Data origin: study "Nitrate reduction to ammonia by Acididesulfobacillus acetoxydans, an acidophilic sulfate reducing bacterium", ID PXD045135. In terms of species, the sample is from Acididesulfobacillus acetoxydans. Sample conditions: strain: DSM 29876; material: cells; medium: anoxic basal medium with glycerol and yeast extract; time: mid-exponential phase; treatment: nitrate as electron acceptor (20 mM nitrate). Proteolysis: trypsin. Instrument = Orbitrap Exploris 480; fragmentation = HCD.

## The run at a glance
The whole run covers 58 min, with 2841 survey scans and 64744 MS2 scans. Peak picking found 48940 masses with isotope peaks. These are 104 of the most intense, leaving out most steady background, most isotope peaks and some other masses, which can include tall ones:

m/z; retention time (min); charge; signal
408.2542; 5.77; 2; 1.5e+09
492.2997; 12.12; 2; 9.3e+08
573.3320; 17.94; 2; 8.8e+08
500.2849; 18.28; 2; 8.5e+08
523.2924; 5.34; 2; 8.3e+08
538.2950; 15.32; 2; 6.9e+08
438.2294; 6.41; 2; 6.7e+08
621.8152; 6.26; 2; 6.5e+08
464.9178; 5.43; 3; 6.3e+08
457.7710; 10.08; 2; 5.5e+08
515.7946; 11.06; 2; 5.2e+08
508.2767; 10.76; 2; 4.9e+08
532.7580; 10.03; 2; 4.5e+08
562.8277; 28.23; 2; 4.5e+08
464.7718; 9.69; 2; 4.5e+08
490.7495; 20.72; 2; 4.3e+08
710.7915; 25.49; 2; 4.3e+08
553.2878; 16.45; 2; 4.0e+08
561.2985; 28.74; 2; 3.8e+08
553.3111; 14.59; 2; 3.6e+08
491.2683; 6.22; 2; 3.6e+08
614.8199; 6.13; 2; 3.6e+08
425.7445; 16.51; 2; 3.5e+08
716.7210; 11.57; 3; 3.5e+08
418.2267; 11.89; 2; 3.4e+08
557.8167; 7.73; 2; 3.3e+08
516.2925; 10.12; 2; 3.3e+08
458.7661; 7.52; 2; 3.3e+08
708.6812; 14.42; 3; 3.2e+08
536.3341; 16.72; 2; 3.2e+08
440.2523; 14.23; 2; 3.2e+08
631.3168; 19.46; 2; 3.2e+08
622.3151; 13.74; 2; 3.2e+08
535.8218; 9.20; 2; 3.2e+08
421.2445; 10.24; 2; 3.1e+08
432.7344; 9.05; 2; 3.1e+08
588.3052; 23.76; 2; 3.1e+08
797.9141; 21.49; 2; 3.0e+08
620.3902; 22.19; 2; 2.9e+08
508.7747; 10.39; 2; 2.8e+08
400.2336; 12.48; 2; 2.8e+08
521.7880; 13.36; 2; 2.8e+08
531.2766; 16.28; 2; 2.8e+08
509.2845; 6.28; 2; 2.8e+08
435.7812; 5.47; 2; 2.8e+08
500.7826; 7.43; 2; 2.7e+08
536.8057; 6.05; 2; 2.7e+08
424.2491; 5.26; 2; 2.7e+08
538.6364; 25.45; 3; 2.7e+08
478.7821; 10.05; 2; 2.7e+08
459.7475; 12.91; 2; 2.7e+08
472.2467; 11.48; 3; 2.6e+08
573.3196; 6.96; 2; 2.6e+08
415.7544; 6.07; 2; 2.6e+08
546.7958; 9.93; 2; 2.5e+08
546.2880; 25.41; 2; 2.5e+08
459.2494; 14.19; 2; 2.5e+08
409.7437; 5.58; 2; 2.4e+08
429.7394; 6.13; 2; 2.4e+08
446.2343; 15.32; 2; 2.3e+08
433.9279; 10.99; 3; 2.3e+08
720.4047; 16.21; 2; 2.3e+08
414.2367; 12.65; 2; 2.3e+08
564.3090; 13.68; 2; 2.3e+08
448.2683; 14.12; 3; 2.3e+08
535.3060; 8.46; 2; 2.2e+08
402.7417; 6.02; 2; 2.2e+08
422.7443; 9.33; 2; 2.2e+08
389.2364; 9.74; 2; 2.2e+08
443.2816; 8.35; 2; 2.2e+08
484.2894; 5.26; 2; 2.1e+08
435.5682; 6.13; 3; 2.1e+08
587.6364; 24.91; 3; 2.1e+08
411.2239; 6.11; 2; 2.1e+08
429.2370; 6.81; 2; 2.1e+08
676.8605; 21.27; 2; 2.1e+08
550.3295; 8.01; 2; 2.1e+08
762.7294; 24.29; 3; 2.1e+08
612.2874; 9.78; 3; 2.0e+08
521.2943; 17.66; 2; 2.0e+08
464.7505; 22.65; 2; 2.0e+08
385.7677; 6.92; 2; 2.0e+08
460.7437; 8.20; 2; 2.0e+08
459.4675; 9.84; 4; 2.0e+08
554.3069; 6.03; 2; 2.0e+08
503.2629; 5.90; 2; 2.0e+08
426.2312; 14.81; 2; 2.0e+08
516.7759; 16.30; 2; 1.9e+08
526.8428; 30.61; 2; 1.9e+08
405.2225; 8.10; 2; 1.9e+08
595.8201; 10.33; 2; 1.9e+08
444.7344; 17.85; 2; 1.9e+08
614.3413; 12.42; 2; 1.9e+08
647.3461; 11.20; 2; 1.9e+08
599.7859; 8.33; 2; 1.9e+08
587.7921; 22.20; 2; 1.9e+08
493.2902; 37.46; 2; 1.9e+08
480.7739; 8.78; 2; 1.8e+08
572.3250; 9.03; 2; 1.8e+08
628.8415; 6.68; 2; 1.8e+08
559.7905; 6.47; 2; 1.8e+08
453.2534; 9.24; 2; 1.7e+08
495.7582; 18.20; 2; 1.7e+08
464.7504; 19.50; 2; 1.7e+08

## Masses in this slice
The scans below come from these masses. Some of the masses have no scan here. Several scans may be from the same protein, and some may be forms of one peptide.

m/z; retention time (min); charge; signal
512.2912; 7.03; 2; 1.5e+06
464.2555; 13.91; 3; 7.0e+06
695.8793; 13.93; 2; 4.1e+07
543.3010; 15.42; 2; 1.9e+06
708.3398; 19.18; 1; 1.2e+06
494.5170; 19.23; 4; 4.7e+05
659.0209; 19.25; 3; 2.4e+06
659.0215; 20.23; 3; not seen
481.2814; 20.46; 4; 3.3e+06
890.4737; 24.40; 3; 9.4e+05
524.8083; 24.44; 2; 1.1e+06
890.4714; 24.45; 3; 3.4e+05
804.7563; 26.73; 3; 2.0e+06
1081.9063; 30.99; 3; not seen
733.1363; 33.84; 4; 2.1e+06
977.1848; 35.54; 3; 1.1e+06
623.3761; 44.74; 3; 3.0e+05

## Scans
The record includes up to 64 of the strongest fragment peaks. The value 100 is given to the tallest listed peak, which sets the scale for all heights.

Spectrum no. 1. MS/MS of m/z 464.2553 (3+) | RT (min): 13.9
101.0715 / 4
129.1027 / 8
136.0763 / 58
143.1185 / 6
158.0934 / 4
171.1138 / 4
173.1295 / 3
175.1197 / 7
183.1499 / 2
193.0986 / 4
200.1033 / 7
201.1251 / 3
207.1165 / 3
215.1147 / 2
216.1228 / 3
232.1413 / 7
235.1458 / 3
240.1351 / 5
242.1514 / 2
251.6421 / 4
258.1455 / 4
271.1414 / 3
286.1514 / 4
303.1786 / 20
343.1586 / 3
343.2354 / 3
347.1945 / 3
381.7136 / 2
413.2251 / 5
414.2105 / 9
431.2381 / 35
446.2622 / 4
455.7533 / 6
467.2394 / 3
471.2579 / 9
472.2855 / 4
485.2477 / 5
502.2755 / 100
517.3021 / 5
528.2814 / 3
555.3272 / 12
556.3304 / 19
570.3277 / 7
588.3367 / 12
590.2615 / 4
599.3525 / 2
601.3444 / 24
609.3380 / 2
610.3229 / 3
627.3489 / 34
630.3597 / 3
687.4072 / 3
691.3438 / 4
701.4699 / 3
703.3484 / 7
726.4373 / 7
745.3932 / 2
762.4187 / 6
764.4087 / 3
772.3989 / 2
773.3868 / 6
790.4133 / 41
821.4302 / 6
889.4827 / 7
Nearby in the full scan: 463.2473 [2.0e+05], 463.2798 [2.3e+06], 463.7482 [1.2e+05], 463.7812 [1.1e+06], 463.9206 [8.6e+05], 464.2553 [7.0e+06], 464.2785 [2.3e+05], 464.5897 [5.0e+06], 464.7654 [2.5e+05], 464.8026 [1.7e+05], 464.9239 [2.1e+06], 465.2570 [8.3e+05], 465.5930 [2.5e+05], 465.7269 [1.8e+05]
First choice: KNEVVGYVAQAGR
ID confidence: 0.95
Also possible: none
From: L-glutamate gamma-semialdehyde dehydrogenase (DEACI_1914, A0A8S0X513)
Explained peaks: y1 175.1197; y2 232.1413; y3 303.1786; y4 431.2381; y4(2+) 216.1228; y5 502.2755; y5(2+) 251.6421; y6 601.3444; y7 764.4087; y8 821.4302; b4 471.2579; b5 570.3277; b6 627.3489; b7 790.4133; b8 889.4827; y1-NH3 158.0934; y2-NH3 215.1147; y3-NH3 286.1514; y4-H2O 413.2251; y4-NH3 414.2105; y5-NH3 485.2477; b6-H2O 609.3380; b6-NH3 610.3229; b7-H2O 772.3989; b7-NH3 773.3868; a6 599.3525; a7 762.4187; internal-VA-CO 143.1185; internal-VA 171.1138; internal-AQ 200.1033; internal-AQA 271.1414; imm. Q 101.0715; imm. Y 136.0763
Probably mixed in: M[Oxidation]NKAELVAAVAEK/3 at m/z 463.92, with y3 347.1945; y4 446.2622; y5 517.3021; y6 588.3367; b5 590.2615; y7 687.4072; b6 703.3484

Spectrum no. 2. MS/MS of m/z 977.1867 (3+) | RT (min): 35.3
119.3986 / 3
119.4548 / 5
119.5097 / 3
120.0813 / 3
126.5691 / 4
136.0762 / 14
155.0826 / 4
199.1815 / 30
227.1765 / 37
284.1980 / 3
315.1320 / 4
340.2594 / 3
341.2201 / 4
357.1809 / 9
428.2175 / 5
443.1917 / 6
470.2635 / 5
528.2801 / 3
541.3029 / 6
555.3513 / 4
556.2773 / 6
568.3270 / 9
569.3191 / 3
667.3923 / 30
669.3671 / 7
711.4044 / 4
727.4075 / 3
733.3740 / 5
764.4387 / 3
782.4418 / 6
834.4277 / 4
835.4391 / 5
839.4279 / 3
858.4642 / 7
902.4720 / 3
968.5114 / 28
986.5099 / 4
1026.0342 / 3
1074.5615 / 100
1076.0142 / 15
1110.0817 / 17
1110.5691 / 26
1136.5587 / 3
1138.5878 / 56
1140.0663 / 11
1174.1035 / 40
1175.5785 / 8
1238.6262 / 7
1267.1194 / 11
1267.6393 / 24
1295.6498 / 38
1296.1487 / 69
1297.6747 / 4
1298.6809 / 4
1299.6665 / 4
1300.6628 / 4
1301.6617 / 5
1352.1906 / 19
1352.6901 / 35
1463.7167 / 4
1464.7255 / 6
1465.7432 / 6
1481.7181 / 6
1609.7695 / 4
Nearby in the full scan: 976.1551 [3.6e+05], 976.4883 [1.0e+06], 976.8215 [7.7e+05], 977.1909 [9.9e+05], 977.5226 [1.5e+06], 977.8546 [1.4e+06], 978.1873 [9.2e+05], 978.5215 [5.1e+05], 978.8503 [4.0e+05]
First choice: LLLGGEAGAPDGYYVRPTIFGDVPPQAR
ID confidence: 0.99
Also possible: none
From: L-glutamate gamma-semialdehyde dehydrogenase (DEACI_1914, A0A8S0X513)
Explained peaks: y5 568.3270; y6 667.3923; y8 839.4279; y9 986.5099; y12 1297.6747; y13(2+) 727.4075; y15(2+) 858.4642; y17(2+) 968.5114; y18(2+) 1026.0342; y20(2+) 1110.0817; y21(2+) 1138.5878; y22(2+) 1174.1035; y23(2+) 1238.6262; y24(2+) 1267.1194; y25(2+) 1295.6498; y26(2+) 1352.1906; b2 227.1765; b3 340.2594; b8 711.4044; b9 782.4418; b21(2+) 1074.5615; y10-H2O(2+) 541.3029; b9-H2O 764.4387; a2 199.1815; internal-LLG 284.1980; internal-GGEA 315.1320; internal-LLGG 341.2201; internal-LGGE 357.1809; imm. F 120.0813; imm. Y 136.0762; y25(2+) 13C 1296.1487; y12 13C 1298.6809; y26(2+) 13C 1352.6901

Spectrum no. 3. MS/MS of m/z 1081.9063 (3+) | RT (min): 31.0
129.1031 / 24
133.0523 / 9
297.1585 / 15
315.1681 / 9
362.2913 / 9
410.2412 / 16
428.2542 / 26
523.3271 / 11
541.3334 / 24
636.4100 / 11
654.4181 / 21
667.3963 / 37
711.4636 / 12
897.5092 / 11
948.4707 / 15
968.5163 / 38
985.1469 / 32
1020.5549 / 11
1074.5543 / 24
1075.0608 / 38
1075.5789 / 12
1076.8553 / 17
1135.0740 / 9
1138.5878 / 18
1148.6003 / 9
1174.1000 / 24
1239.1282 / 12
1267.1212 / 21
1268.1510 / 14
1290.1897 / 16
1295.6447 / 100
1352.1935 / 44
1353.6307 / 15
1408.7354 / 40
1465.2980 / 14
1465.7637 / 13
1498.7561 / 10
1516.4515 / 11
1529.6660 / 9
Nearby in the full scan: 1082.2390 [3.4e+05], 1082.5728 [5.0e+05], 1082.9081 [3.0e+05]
Against scan 2, the neutral mass is about 314.16 Da heavier. Shared peaks include that scan's y6, y17(2+), y21(2+), y22(2+), y24(2+), y25(2+) and y26(2+). Moved by the same mass: that scan's b2 to 541.3334 (b5 here), b3 to 654.4181 (b6 here).
First choice: EGKLLLGGEAGAPDGYYVRPTIFGDVPPQAR
ID confidence: 0.90
Also possible: none
From: L-glutamate gamma-semialdehyde dehydrogenase (DEACI_1914, A0A8S0X513)
Explained peaks: y6 667.3963; y17(2+) 968.5163; y19(2+) 1074.5543; y21(2+) 1138.5878; y22(2+) 1174.1000; y24(2+) 1267.1212; y25(2+) 1295.6447; y26(2+) 1352.1935; y27(2+) 1408.7354; y28(2+) 1465.2980; b3 315.1681; b4 428.2542; b5 541.3334; b6 654.4181; b9 897.5092; b3-H2O 297.1585; b4-H2O 410.2412; b5-H2O 523.3271; b6-H2O 636.4100; y19(2+) 13C 1075.0608

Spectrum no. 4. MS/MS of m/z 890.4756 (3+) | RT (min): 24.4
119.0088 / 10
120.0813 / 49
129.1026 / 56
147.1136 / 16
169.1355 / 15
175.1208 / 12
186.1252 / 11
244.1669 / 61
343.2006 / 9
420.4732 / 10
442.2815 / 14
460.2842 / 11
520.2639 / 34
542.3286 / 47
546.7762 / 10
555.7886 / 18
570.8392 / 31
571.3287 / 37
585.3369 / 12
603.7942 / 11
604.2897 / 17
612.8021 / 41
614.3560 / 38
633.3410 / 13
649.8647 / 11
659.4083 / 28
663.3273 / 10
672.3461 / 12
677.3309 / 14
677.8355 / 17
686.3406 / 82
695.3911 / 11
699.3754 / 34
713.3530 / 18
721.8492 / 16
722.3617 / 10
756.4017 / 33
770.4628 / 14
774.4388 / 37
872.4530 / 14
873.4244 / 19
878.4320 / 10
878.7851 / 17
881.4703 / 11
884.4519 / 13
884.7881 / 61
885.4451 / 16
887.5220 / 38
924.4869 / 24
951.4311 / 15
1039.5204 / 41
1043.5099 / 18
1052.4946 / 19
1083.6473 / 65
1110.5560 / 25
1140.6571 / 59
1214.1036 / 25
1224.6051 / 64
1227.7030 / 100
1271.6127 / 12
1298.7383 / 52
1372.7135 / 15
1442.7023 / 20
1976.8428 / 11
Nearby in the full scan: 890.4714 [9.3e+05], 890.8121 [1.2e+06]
First choice: TRALEQGPADANFASGPVIDAKALEK
ID confidence: 0.99
Also possible: none
From: L-glutamate gamma-semialdehyde dehydrogenase (DEACI_1914, A0A8S0X513)
Explained peaks: y1 147.1136; y4 460.2842; y6 659.4083; y7 774.4388; y8 887.5220; y10 1083.6473; y10(2+) 542.3286; y11 1140.6571; y11(2+) 570.8392; y12 1227.7030; y12(2+) 614.3560; y13 1298.7383; y13(2+) 649.8647; b4 442.2815; b5 571.3287; b6 699.3754; b7 756.4017; b9 924.4869; b10 1039.5204; b10(2+) 520.2639; b11 1110.5560; b11(2+) 555.7886; b12 1224.6051; b12(2+) 612.8021; b13(2+) 686.3406; b14 1442.7023; b14(2+) 721.8492; y1-H2O 129.1026; b11-H2O(2+) 546.7762; b12-H2O(2+) 603.7942; b12-NH3(2+) 604.2897; b13-H2O(2+) 677.3309; b13-NH3(2+) 677.8355; b14-NH3(2+) 713.3530; precursor-H2O(3+) 884.4519; precursor-NH3(3+) 884.7881; imm. F 120.0813

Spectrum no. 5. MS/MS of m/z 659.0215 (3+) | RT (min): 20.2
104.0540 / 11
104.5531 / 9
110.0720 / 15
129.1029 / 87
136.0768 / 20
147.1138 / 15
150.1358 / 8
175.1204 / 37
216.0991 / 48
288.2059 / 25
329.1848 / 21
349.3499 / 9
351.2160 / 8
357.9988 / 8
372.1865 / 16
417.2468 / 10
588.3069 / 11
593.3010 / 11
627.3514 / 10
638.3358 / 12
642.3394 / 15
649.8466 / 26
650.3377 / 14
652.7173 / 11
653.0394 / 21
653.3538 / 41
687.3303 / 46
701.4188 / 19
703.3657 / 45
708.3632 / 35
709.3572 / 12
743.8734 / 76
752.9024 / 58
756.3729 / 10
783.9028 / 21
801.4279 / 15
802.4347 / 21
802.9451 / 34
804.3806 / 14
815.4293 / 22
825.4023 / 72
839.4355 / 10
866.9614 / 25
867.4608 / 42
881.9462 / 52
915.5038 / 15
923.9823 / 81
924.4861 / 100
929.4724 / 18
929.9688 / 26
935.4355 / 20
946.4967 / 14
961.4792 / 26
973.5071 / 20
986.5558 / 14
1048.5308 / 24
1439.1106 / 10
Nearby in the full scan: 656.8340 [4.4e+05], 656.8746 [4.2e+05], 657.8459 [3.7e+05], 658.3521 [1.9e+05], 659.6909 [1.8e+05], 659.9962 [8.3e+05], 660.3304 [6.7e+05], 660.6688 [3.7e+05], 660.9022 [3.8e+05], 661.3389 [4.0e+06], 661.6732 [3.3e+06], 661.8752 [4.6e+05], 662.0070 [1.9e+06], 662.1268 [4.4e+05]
First choice: KNEVVGYVAQAGRAEVER
ID confidence: 0.90
Also possible: none
From: L-glutamate gamma-semialdehyde dehydrogenase (DEACI_1914, A0A8S0X513)
Explained peaks: y1 175.1204; y13(2+) 703.3657; y14(2+) 752.9024; y15(2+) 802.4347; y16(2+) 866.9614; y17(2+) 923.9823; b3 372.1865; b6 627.3514; precursor-NH3(3+) 653.3538; imm. Y 136.0768; y16(2+) 13C 867.4608; y17(2+) 13C 924.4861

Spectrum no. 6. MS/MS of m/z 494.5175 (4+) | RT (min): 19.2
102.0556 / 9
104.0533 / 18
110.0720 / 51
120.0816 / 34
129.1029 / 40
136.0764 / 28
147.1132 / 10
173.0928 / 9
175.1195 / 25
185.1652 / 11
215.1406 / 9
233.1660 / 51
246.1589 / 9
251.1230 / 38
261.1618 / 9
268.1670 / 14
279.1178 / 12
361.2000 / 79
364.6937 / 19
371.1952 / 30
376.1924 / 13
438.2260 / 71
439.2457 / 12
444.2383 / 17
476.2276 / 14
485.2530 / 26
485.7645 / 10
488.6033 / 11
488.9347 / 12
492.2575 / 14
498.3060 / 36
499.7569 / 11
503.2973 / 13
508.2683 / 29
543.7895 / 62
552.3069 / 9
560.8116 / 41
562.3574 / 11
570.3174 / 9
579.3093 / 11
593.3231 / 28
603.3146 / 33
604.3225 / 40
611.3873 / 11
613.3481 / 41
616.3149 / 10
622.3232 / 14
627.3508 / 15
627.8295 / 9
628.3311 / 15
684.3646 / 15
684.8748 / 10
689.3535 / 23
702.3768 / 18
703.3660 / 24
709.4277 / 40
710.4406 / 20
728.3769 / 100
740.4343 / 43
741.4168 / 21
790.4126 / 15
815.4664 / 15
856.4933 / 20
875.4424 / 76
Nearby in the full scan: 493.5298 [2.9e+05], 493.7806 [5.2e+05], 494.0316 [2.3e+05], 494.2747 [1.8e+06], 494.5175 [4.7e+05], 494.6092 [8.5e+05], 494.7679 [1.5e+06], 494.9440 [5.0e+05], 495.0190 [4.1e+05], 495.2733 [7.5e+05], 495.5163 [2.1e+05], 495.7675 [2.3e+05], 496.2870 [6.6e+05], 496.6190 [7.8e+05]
The same neutral mass as scan 5, at another charge. Recurring here: that scan's b6, y1 and y13(2+).
First choice: KNEVVGYVAQAGRAEVER
ID confidence: 0.99
Also possible: none
From: L-glutamate gamma-semialdehyde dehydrogenase (DEACI_1914, A0A8S0X513)
Explained peaks: y1 175.1195; y5 603.3146; y8(2+) 444.2383; y9(2+) 508.2683; y10(2+) 543.7895; y11(2+) 593.3231; y13(2+) 703.3660; y17(3+) 616.3149; b5 570.3174; b6 627.3508; b7 790.4126; y9-NH3(2+) 499.7569; b5-H2O 552.3069; imm. E 102.0556; imm. Y 136.0764

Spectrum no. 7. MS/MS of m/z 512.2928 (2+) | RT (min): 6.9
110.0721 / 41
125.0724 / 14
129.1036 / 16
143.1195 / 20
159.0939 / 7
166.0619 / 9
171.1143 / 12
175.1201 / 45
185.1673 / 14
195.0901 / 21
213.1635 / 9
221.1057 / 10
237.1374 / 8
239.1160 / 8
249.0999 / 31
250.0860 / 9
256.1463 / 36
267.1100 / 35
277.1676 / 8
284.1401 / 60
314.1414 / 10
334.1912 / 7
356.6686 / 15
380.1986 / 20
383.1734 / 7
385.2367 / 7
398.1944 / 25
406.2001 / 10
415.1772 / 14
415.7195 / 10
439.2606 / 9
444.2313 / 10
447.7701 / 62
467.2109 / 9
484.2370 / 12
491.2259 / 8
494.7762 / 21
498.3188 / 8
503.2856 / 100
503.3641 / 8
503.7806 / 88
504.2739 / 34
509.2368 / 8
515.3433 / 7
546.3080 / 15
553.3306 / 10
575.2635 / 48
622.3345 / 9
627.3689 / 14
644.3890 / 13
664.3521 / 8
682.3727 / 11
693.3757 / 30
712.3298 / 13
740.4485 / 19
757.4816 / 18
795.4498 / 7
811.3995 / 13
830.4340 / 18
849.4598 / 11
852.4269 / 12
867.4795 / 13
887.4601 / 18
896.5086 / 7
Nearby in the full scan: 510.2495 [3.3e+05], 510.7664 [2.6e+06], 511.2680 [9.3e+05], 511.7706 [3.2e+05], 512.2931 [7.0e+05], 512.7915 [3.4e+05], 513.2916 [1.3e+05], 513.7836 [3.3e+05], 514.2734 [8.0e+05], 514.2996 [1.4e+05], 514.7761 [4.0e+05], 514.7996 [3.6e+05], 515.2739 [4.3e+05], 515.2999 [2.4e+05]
First choice: EHLEIARR
ID confidence: 0.99
Also possible: none
From: L-glutamate gamma-semialdehyde dehydrogenase (DEACI_1914, A0A8S0X513)
Explained peaks: y1 175.1201; y4 515.3433; y5 644.3890; y6 757.4816; y7(2+) 447.7701; b2 267.1100; b3 380.1986; b4 509.2368; b7 849.4598; y3-NH3 385.2367; y4-NH3 498.3188; y5-NH3 627.3689; y6-NH3 740.4485; y7-NH3(2+) 439.2606; b2-H2O 249.0999; b4-H2O 491.2259; a2 239.1160; precursor-H2O(2+) 503.2856; precursor-NH3(2+) 503.7806; imm. H 110.0721

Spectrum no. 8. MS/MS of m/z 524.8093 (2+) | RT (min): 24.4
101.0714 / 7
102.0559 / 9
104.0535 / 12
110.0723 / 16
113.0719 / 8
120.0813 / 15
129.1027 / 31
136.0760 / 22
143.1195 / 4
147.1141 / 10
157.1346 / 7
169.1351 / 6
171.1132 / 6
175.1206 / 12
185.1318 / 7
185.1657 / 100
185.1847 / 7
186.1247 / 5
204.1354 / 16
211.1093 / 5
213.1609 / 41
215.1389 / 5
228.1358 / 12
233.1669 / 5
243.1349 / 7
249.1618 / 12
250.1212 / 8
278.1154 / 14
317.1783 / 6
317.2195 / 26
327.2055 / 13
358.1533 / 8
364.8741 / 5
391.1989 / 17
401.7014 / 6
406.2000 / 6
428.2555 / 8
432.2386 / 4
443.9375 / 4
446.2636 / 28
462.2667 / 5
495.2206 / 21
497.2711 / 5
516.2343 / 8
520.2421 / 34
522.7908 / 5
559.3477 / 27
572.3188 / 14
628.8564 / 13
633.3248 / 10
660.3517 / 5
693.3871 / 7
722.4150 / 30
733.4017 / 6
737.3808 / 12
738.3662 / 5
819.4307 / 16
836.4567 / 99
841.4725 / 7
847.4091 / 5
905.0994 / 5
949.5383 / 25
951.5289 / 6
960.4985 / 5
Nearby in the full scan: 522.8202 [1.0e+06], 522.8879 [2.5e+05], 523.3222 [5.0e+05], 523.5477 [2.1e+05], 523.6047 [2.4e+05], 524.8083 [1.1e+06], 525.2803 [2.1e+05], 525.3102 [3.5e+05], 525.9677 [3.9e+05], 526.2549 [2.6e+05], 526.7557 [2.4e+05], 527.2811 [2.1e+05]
First choice: VLNYIEIGK
ID confidence: 0.99
Also possible: none
From: L-glutamate gamma-semialdehyde dehydrogenase (DEACI_1914, A0A8S0X513)
Explained peaks: y1 147.1141; y2 204.1354; y3 317.2195; y4 446.2636; y5 559.3477; y6 722.4150; y7 836.4567; y8 949.5383; b2 213.1609; b3 327.2055; y1-H2O 129.1027; y2-H2O 186.1247; y4-H2O 428.2555; y7-NH3 819.4307; a2 185.1657; internal-IG-CO 143.1195; internal-IG 171.1132; internal-IE-CO 215.1389; internal-LN 228.1358; internal-IE 243.1349; internal-NY-CO 250.1212; internal-NY 278.1154; internal-LNY 391.1989; internal-YIE 406.2000; internal-NYIE 520.2421; imm. E 102.0559; imm. Y 136.0760

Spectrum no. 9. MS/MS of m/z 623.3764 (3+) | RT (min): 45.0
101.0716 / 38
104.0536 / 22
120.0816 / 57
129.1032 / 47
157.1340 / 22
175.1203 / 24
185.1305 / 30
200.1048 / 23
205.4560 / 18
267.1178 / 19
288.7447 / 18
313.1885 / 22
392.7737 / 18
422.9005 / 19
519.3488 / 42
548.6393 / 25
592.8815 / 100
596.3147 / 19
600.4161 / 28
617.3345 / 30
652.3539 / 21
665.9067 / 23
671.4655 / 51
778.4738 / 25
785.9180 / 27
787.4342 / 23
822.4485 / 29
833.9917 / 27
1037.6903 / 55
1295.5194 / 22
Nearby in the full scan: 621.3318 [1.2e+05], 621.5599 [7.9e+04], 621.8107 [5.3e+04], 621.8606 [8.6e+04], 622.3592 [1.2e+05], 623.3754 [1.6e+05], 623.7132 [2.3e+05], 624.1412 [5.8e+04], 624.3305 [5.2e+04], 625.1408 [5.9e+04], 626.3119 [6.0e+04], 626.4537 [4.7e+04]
First choice: IAQEEIFGPVLALIKAR
ID confidence: 0.99
Also possible: none
From: L-glutamate gamma-semialdehyde dehydrogenase (DEACI_1914, A0A8S0X513)
Explained peaks: y1 175.1203; y5 600.4161; y6 671.4655; y7(2+) 392.7737; y10 1037.6903; y10(2+) 519.3488; y11(2+) 592.8815; y14(2+) 778.4738; b2 185.1305; b3 313.1885; y15-NH3(2+) 833.9917; a2 157.1340; internal-AQ 200.1048; imm. Q 101.0716; imm. F 120.0816

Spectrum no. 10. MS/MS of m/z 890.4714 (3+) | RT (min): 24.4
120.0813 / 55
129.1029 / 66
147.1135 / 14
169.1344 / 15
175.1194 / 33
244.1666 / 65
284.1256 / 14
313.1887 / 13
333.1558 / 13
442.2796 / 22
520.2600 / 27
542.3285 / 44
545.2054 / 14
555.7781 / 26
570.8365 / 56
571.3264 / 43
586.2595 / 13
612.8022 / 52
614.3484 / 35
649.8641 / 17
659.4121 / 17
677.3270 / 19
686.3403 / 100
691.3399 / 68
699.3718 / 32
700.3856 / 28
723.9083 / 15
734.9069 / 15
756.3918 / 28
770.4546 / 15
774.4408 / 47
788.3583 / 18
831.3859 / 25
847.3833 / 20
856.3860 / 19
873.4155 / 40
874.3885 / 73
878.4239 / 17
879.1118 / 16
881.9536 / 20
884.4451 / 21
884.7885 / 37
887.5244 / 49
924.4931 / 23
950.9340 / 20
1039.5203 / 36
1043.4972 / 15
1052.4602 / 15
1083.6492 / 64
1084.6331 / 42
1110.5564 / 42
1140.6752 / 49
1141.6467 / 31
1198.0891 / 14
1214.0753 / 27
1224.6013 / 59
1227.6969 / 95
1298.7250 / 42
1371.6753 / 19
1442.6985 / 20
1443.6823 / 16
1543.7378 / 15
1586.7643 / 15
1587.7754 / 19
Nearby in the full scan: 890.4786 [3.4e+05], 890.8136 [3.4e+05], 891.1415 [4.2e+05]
Same precursor as scan 4 and at about the same time. Shared peaks include that scan's y10, y10(2+), y11, y11(2+), y12, y12(2+), y13 and y13(2+).
First choice: TRALEQGPADANFASGPVIDAKALEK
ID confidence: 0.99
Also possible: none
From: L-glutamate gamma-semialdehyde dehydrogenase (DEACI_1914, A0A8S0X513)
Explained peaks: y1 147.1135; y6 659.4121; y7 774.4408; y8 887.5244; y10 1083.6492; y10(2+) 542.3285; y11 1140.6752; y11(2+) 570.8365; y12 1227.6969; y12(2+) 614.3484; y13 1298.7250; y13(2+) 649.8641; b4 442.2796; b5 571.3264; b6 699.3718; b7 756.3918; b9 924.4931; b10 1039.5203; b10(2+) 520.2600; b11 1110.5564; b11(2+) 555.7781; b12 1224.6013; b12(2+) 612.8022; b13 1371.6753; b13(2+) 686.3403; b14 1442.6985; b16 1586.7643; y1-H2O 129.1029; b13-H2O(2+) 677.3270; precursor-NH3(3+) 884.7885; internal-PAD 284.1256; internal-ANF 333.1558; imm. F 120.0813; b16 13C 1587.7754

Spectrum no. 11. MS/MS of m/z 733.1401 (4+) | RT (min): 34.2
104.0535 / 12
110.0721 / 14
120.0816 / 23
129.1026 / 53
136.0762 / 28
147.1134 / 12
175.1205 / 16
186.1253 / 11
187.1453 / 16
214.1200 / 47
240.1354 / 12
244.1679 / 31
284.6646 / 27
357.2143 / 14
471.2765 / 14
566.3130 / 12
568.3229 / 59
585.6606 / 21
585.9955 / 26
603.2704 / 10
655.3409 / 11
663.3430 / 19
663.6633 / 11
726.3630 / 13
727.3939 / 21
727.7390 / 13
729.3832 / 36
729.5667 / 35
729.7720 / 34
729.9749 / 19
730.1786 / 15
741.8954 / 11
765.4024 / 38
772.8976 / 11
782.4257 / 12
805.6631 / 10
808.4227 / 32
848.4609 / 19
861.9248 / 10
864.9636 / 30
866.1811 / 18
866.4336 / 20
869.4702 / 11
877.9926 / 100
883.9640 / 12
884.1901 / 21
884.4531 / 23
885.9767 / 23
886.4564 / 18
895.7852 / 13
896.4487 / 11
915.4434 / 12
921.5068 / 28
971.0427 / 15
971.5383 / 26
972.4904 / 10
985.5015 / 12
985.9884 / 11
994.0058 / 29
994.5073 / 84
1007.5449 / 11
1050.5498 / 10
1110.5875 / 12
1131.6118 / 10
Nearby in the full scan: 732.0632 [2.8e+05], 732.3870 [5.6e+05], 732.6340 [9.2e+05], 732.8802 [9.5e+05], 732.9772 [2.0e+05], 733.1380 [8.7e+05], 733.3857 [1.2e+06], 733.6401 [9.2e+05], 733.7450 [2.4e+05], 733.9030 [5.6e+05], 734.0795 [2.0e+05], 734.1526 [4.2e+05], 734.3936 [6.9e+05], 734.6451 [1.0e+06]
Same neutral mass as scan 2, in a different charge state. The peaks in common include scan 2's b9, y5 and y13(2+).
First choice: LLLGGEAGAPDGYYVRPTIFGDVPPQAR
ID confidence: 0.60
Also possible: none
From: L-glutamate gamma-semialdehyde dehydrogenase (DEACI_1914, A0A8S0X513), if the peptide is right
Explained peaks: y1 175.1205; y4 471.2765; y5 568.3229; y5(2+) 284.6646; y13(2+) 727.3939; b9 782.4257; b11 994.5073; y7-NH3 765.4024; b16-NH3(2+) 808.4227; imm. F 120.0816; imm. Y 136.0762

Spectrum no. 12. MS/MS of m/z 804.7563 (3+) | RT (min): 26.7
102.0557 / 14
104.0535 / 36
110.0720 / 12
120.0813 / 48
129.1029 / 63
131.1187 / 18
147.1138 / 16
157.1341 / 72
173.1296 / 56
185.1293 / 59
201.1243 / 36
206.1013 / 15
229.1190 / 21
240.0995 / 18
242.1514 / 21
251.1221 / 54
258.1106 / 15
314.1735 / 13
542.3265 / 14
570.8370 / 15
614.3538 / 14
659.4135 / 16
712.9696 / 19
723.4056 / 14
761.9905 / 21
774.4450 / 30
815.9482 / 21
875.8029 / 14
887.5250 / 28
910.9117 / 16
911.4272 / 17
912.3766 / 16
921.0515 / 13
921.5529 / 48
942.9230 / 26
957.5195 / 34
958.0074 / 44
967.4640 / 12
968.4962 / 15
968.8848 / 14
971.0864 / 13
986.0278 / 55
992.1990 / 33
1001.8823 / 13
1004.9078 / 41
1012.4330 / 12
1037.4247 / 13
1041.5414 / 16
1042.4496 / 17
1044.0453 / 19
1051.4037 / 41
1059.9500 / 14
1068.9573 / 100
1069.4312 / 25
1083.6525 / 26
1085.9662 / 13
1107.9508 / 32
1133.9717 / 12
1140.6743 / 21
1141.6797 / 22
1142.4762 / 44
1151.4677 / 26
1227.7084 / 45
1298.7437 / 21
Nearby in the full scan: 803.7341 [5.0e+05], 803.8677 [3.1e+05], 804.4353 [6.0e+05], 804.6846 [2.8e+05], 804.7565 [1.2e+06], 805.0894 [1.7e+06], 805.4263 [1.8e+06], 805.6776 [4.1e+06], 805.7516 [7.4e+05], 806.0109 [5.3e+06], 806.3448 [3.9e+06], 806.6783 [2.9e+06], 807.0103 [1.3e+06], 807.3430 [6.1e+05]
Compared with scan 10, the neutral mass is about 257.15 Da lighter. Recurring here: scan 10's y8, y10, y10(2+), y11, y11(2+), y12, y12(2+) and y13. Shifted by that mass: scan 10's b4 to 185.1293 (b2 here), b5 to 314.1735 (b3 here), b12 to 967.4640 (b10 here).
First choice: ALEQGPADANFASGPVIDAKALEK
ID confidence: 0.99
Also possible: none
From: L-glutamate gamma-semialdehyde dehydrogenase (DEACI_1914, A0A8S0X513)
Explained peaks: y1 147.1138; y6 659.4135; y7 774.4450; y8 887.5250; y10 1083.6525; y10(2+) 542.3265; y11 1140.6743; y11(2+) 570.8370; y12 1227.7084; y12(2+) 614.3538; y13 1298.7437; y14(2+) 723.4056; y16(2+) 815.9482; y19(2+) 957.5195; y20(2+) 986.0278; b2 185.1293; b3 314.1735; b10 967.4640; y1-H2O 129.1029; y21-NH3(2+) 1041.5414; b20-NH3(2+) 968.4962; a2 157.1341; internal-ADA 258.1106; imm. E 102.0557; imm. F 120.0813; y11 13C 1141.6797

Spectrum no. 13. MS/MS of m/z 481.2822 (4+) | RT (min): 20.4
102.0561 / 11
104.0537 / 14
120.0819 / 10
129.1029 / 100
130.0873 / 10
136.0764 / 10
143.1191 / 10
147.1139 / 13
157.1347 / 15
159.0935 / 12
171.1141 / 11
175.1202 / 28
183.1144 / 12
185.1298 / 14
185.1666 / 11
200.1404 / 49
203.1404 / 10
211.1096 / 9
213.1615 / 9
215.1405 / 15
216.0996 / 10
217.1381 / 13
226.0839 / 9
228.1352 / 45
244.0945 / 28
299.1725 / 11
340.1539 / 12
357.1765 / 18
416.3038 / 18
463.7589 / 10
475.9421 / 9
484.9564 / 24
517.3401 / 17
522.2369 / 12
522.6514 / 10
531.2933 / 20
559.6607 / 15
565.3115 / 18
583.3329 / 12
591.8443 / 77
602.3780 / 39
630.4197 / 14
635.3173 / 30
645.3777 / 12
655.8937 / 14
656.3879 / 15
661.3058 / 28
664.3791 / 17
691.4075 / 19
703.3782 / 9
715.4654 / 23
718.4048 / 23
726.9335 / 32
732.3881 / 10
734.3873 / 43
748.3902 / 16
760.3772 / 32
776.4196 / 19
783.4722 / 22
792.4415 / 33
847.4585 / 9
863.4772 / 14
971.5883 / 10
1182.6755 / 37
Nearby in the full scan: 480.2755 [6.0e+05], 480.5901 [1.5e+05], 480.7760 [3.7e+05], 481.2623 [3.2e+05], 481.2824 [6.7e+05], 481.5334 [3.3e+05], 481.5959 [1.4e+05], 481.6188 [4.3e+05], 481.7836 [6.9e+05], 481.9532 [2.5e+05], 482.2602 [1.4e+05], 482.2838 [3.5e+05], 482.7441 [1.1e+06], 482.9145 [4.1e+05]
First choice: INELAAKPNAGQIWLKR
ID confidence: 0.99
Also possible: none
From: L-glutamate gamma-semialdehyde dehydrogenase (DEACI_1914, A0A8S0X513)
Explained peaks: y1 175.1202; y3 416.3038; y4 602.3780; y5 715.4654; y8 971.5883; y10 1182.6755; y10(2+) 591.8443; y11(2+) 655.8937; y12(2+) 691.4075; y13(2+) 726.9335; y13(3+) 484.9564; y14(2+) 783.4722; y14(3+) 522.6514; b2 228.1352; b3 357.1765; b16(3+) 583.3329; y13-NH3(2+) 718.4048; b2-NH3 211.1096; b3-NH3 340.1539; b11-H2O(2+) 531.2933; a2 200.1404; internal-LA-CO 157.1347; internal-LA 185.1298; internal-NE-CO 216.0996; internal-NE-H2O 226.0839; internal-NE 244.0945; internal-GQI 299.1725; imm. E 102.0561; imm. W 159.0935

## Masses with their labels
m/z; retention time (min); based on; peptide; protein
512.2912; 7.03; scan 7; EHLEIARR; L-glutamate gamma-semialdehyde dehydrogenase (A0A8S0X513)
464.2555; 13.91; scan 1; KNEVVGYVAQAGR; L-glutamate gamma-semialdehyde dehydrogenase (A0A8S0X513)
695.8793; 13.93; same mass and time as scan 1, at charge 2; KNEVVGYVAQAGR; L-glutamate gamma-semialdehyde dehydrogenase (A0A8S0X513)
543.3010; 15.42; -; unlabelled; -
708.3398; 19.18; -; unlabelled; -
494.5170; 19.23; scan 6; KNEVVGYVAQAGRAEVER; L-glutamate gamma-semialdehyde dehydrogenase (A0A8S0X513)
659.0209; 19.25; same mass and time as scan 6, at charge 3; KNEVVGYVAQAGRAEVER; L-glutamate gamma-semialdehyde dehydrogenase (A0A8S0X513)
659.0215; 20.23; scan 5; KNEVVGYVAQAGRAEVER; L-glutamate gamma-semialdehyde dehydrogenase (A0A8S0X513)
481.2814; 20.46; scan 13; INELAAKPNAGQIWLKR; L-glutamate gamma-semialdehyde dehydrogenase (A0A8S0X513)
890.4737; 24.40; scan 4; TRALEQGPADANFASGPVIDAKALEK; L-glutamate gamma-semialdehyde dehydrogenase (A0A8S0X513)
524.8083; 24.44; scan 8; VLNYIEIGK; L-glutamate gamma-semialdehyde dehydrogenase (A0A8S0X513)
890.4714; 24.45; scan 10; TRALEQGPADANFASGPVIDAKALEK; L-glutamate gamma-semialdehyde dehydrogenase (A0A8S0X513)
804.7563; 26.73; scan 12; ALEQGPADANFASGPVIDAKALEK; L-glutamate gamma-semialdehyde dehydrogenase (A0A8S0X513)
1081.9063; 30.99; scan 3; EGKLLLGGEAGAPDGYYVRPTIFGDVPPQAR; L-glutamate gamma-semialdehyde dehydrogenase (A0A8S0X513)
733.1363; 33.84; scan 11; LLLGGEAGAPDGYYVRPTIFGDVPPQAR (uncertain); L-glutamate gamma-semialdehyde dehydrogenase (A0A8S0X513), if the peptide is right
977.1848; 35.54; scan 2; LLLGGEAGAPDGYYVRPTIFGDVPPQAR; L-glutamate gamma-semialdehyde dehydrogenase (A0A8S0X513)
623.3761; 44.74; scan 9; IAQEEIFGPVLALIKAR; L-glutamate gamma-semialdehyde dehydrogenase (A0A8S0X513)

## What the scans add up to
- Scans 1, 2, 3, 4, 5, 6, 7, 8, 9, 10, 12 and 13: 10 peptides of L-glutamate gamma-semialdehyde dehydrogenase (DEACI_1914, A0A8S0X513). These scans cover residues 60-77, 266-282, 344-378, 380-427 and 453-460 of its 514 residues. Scan 11 may belong here too.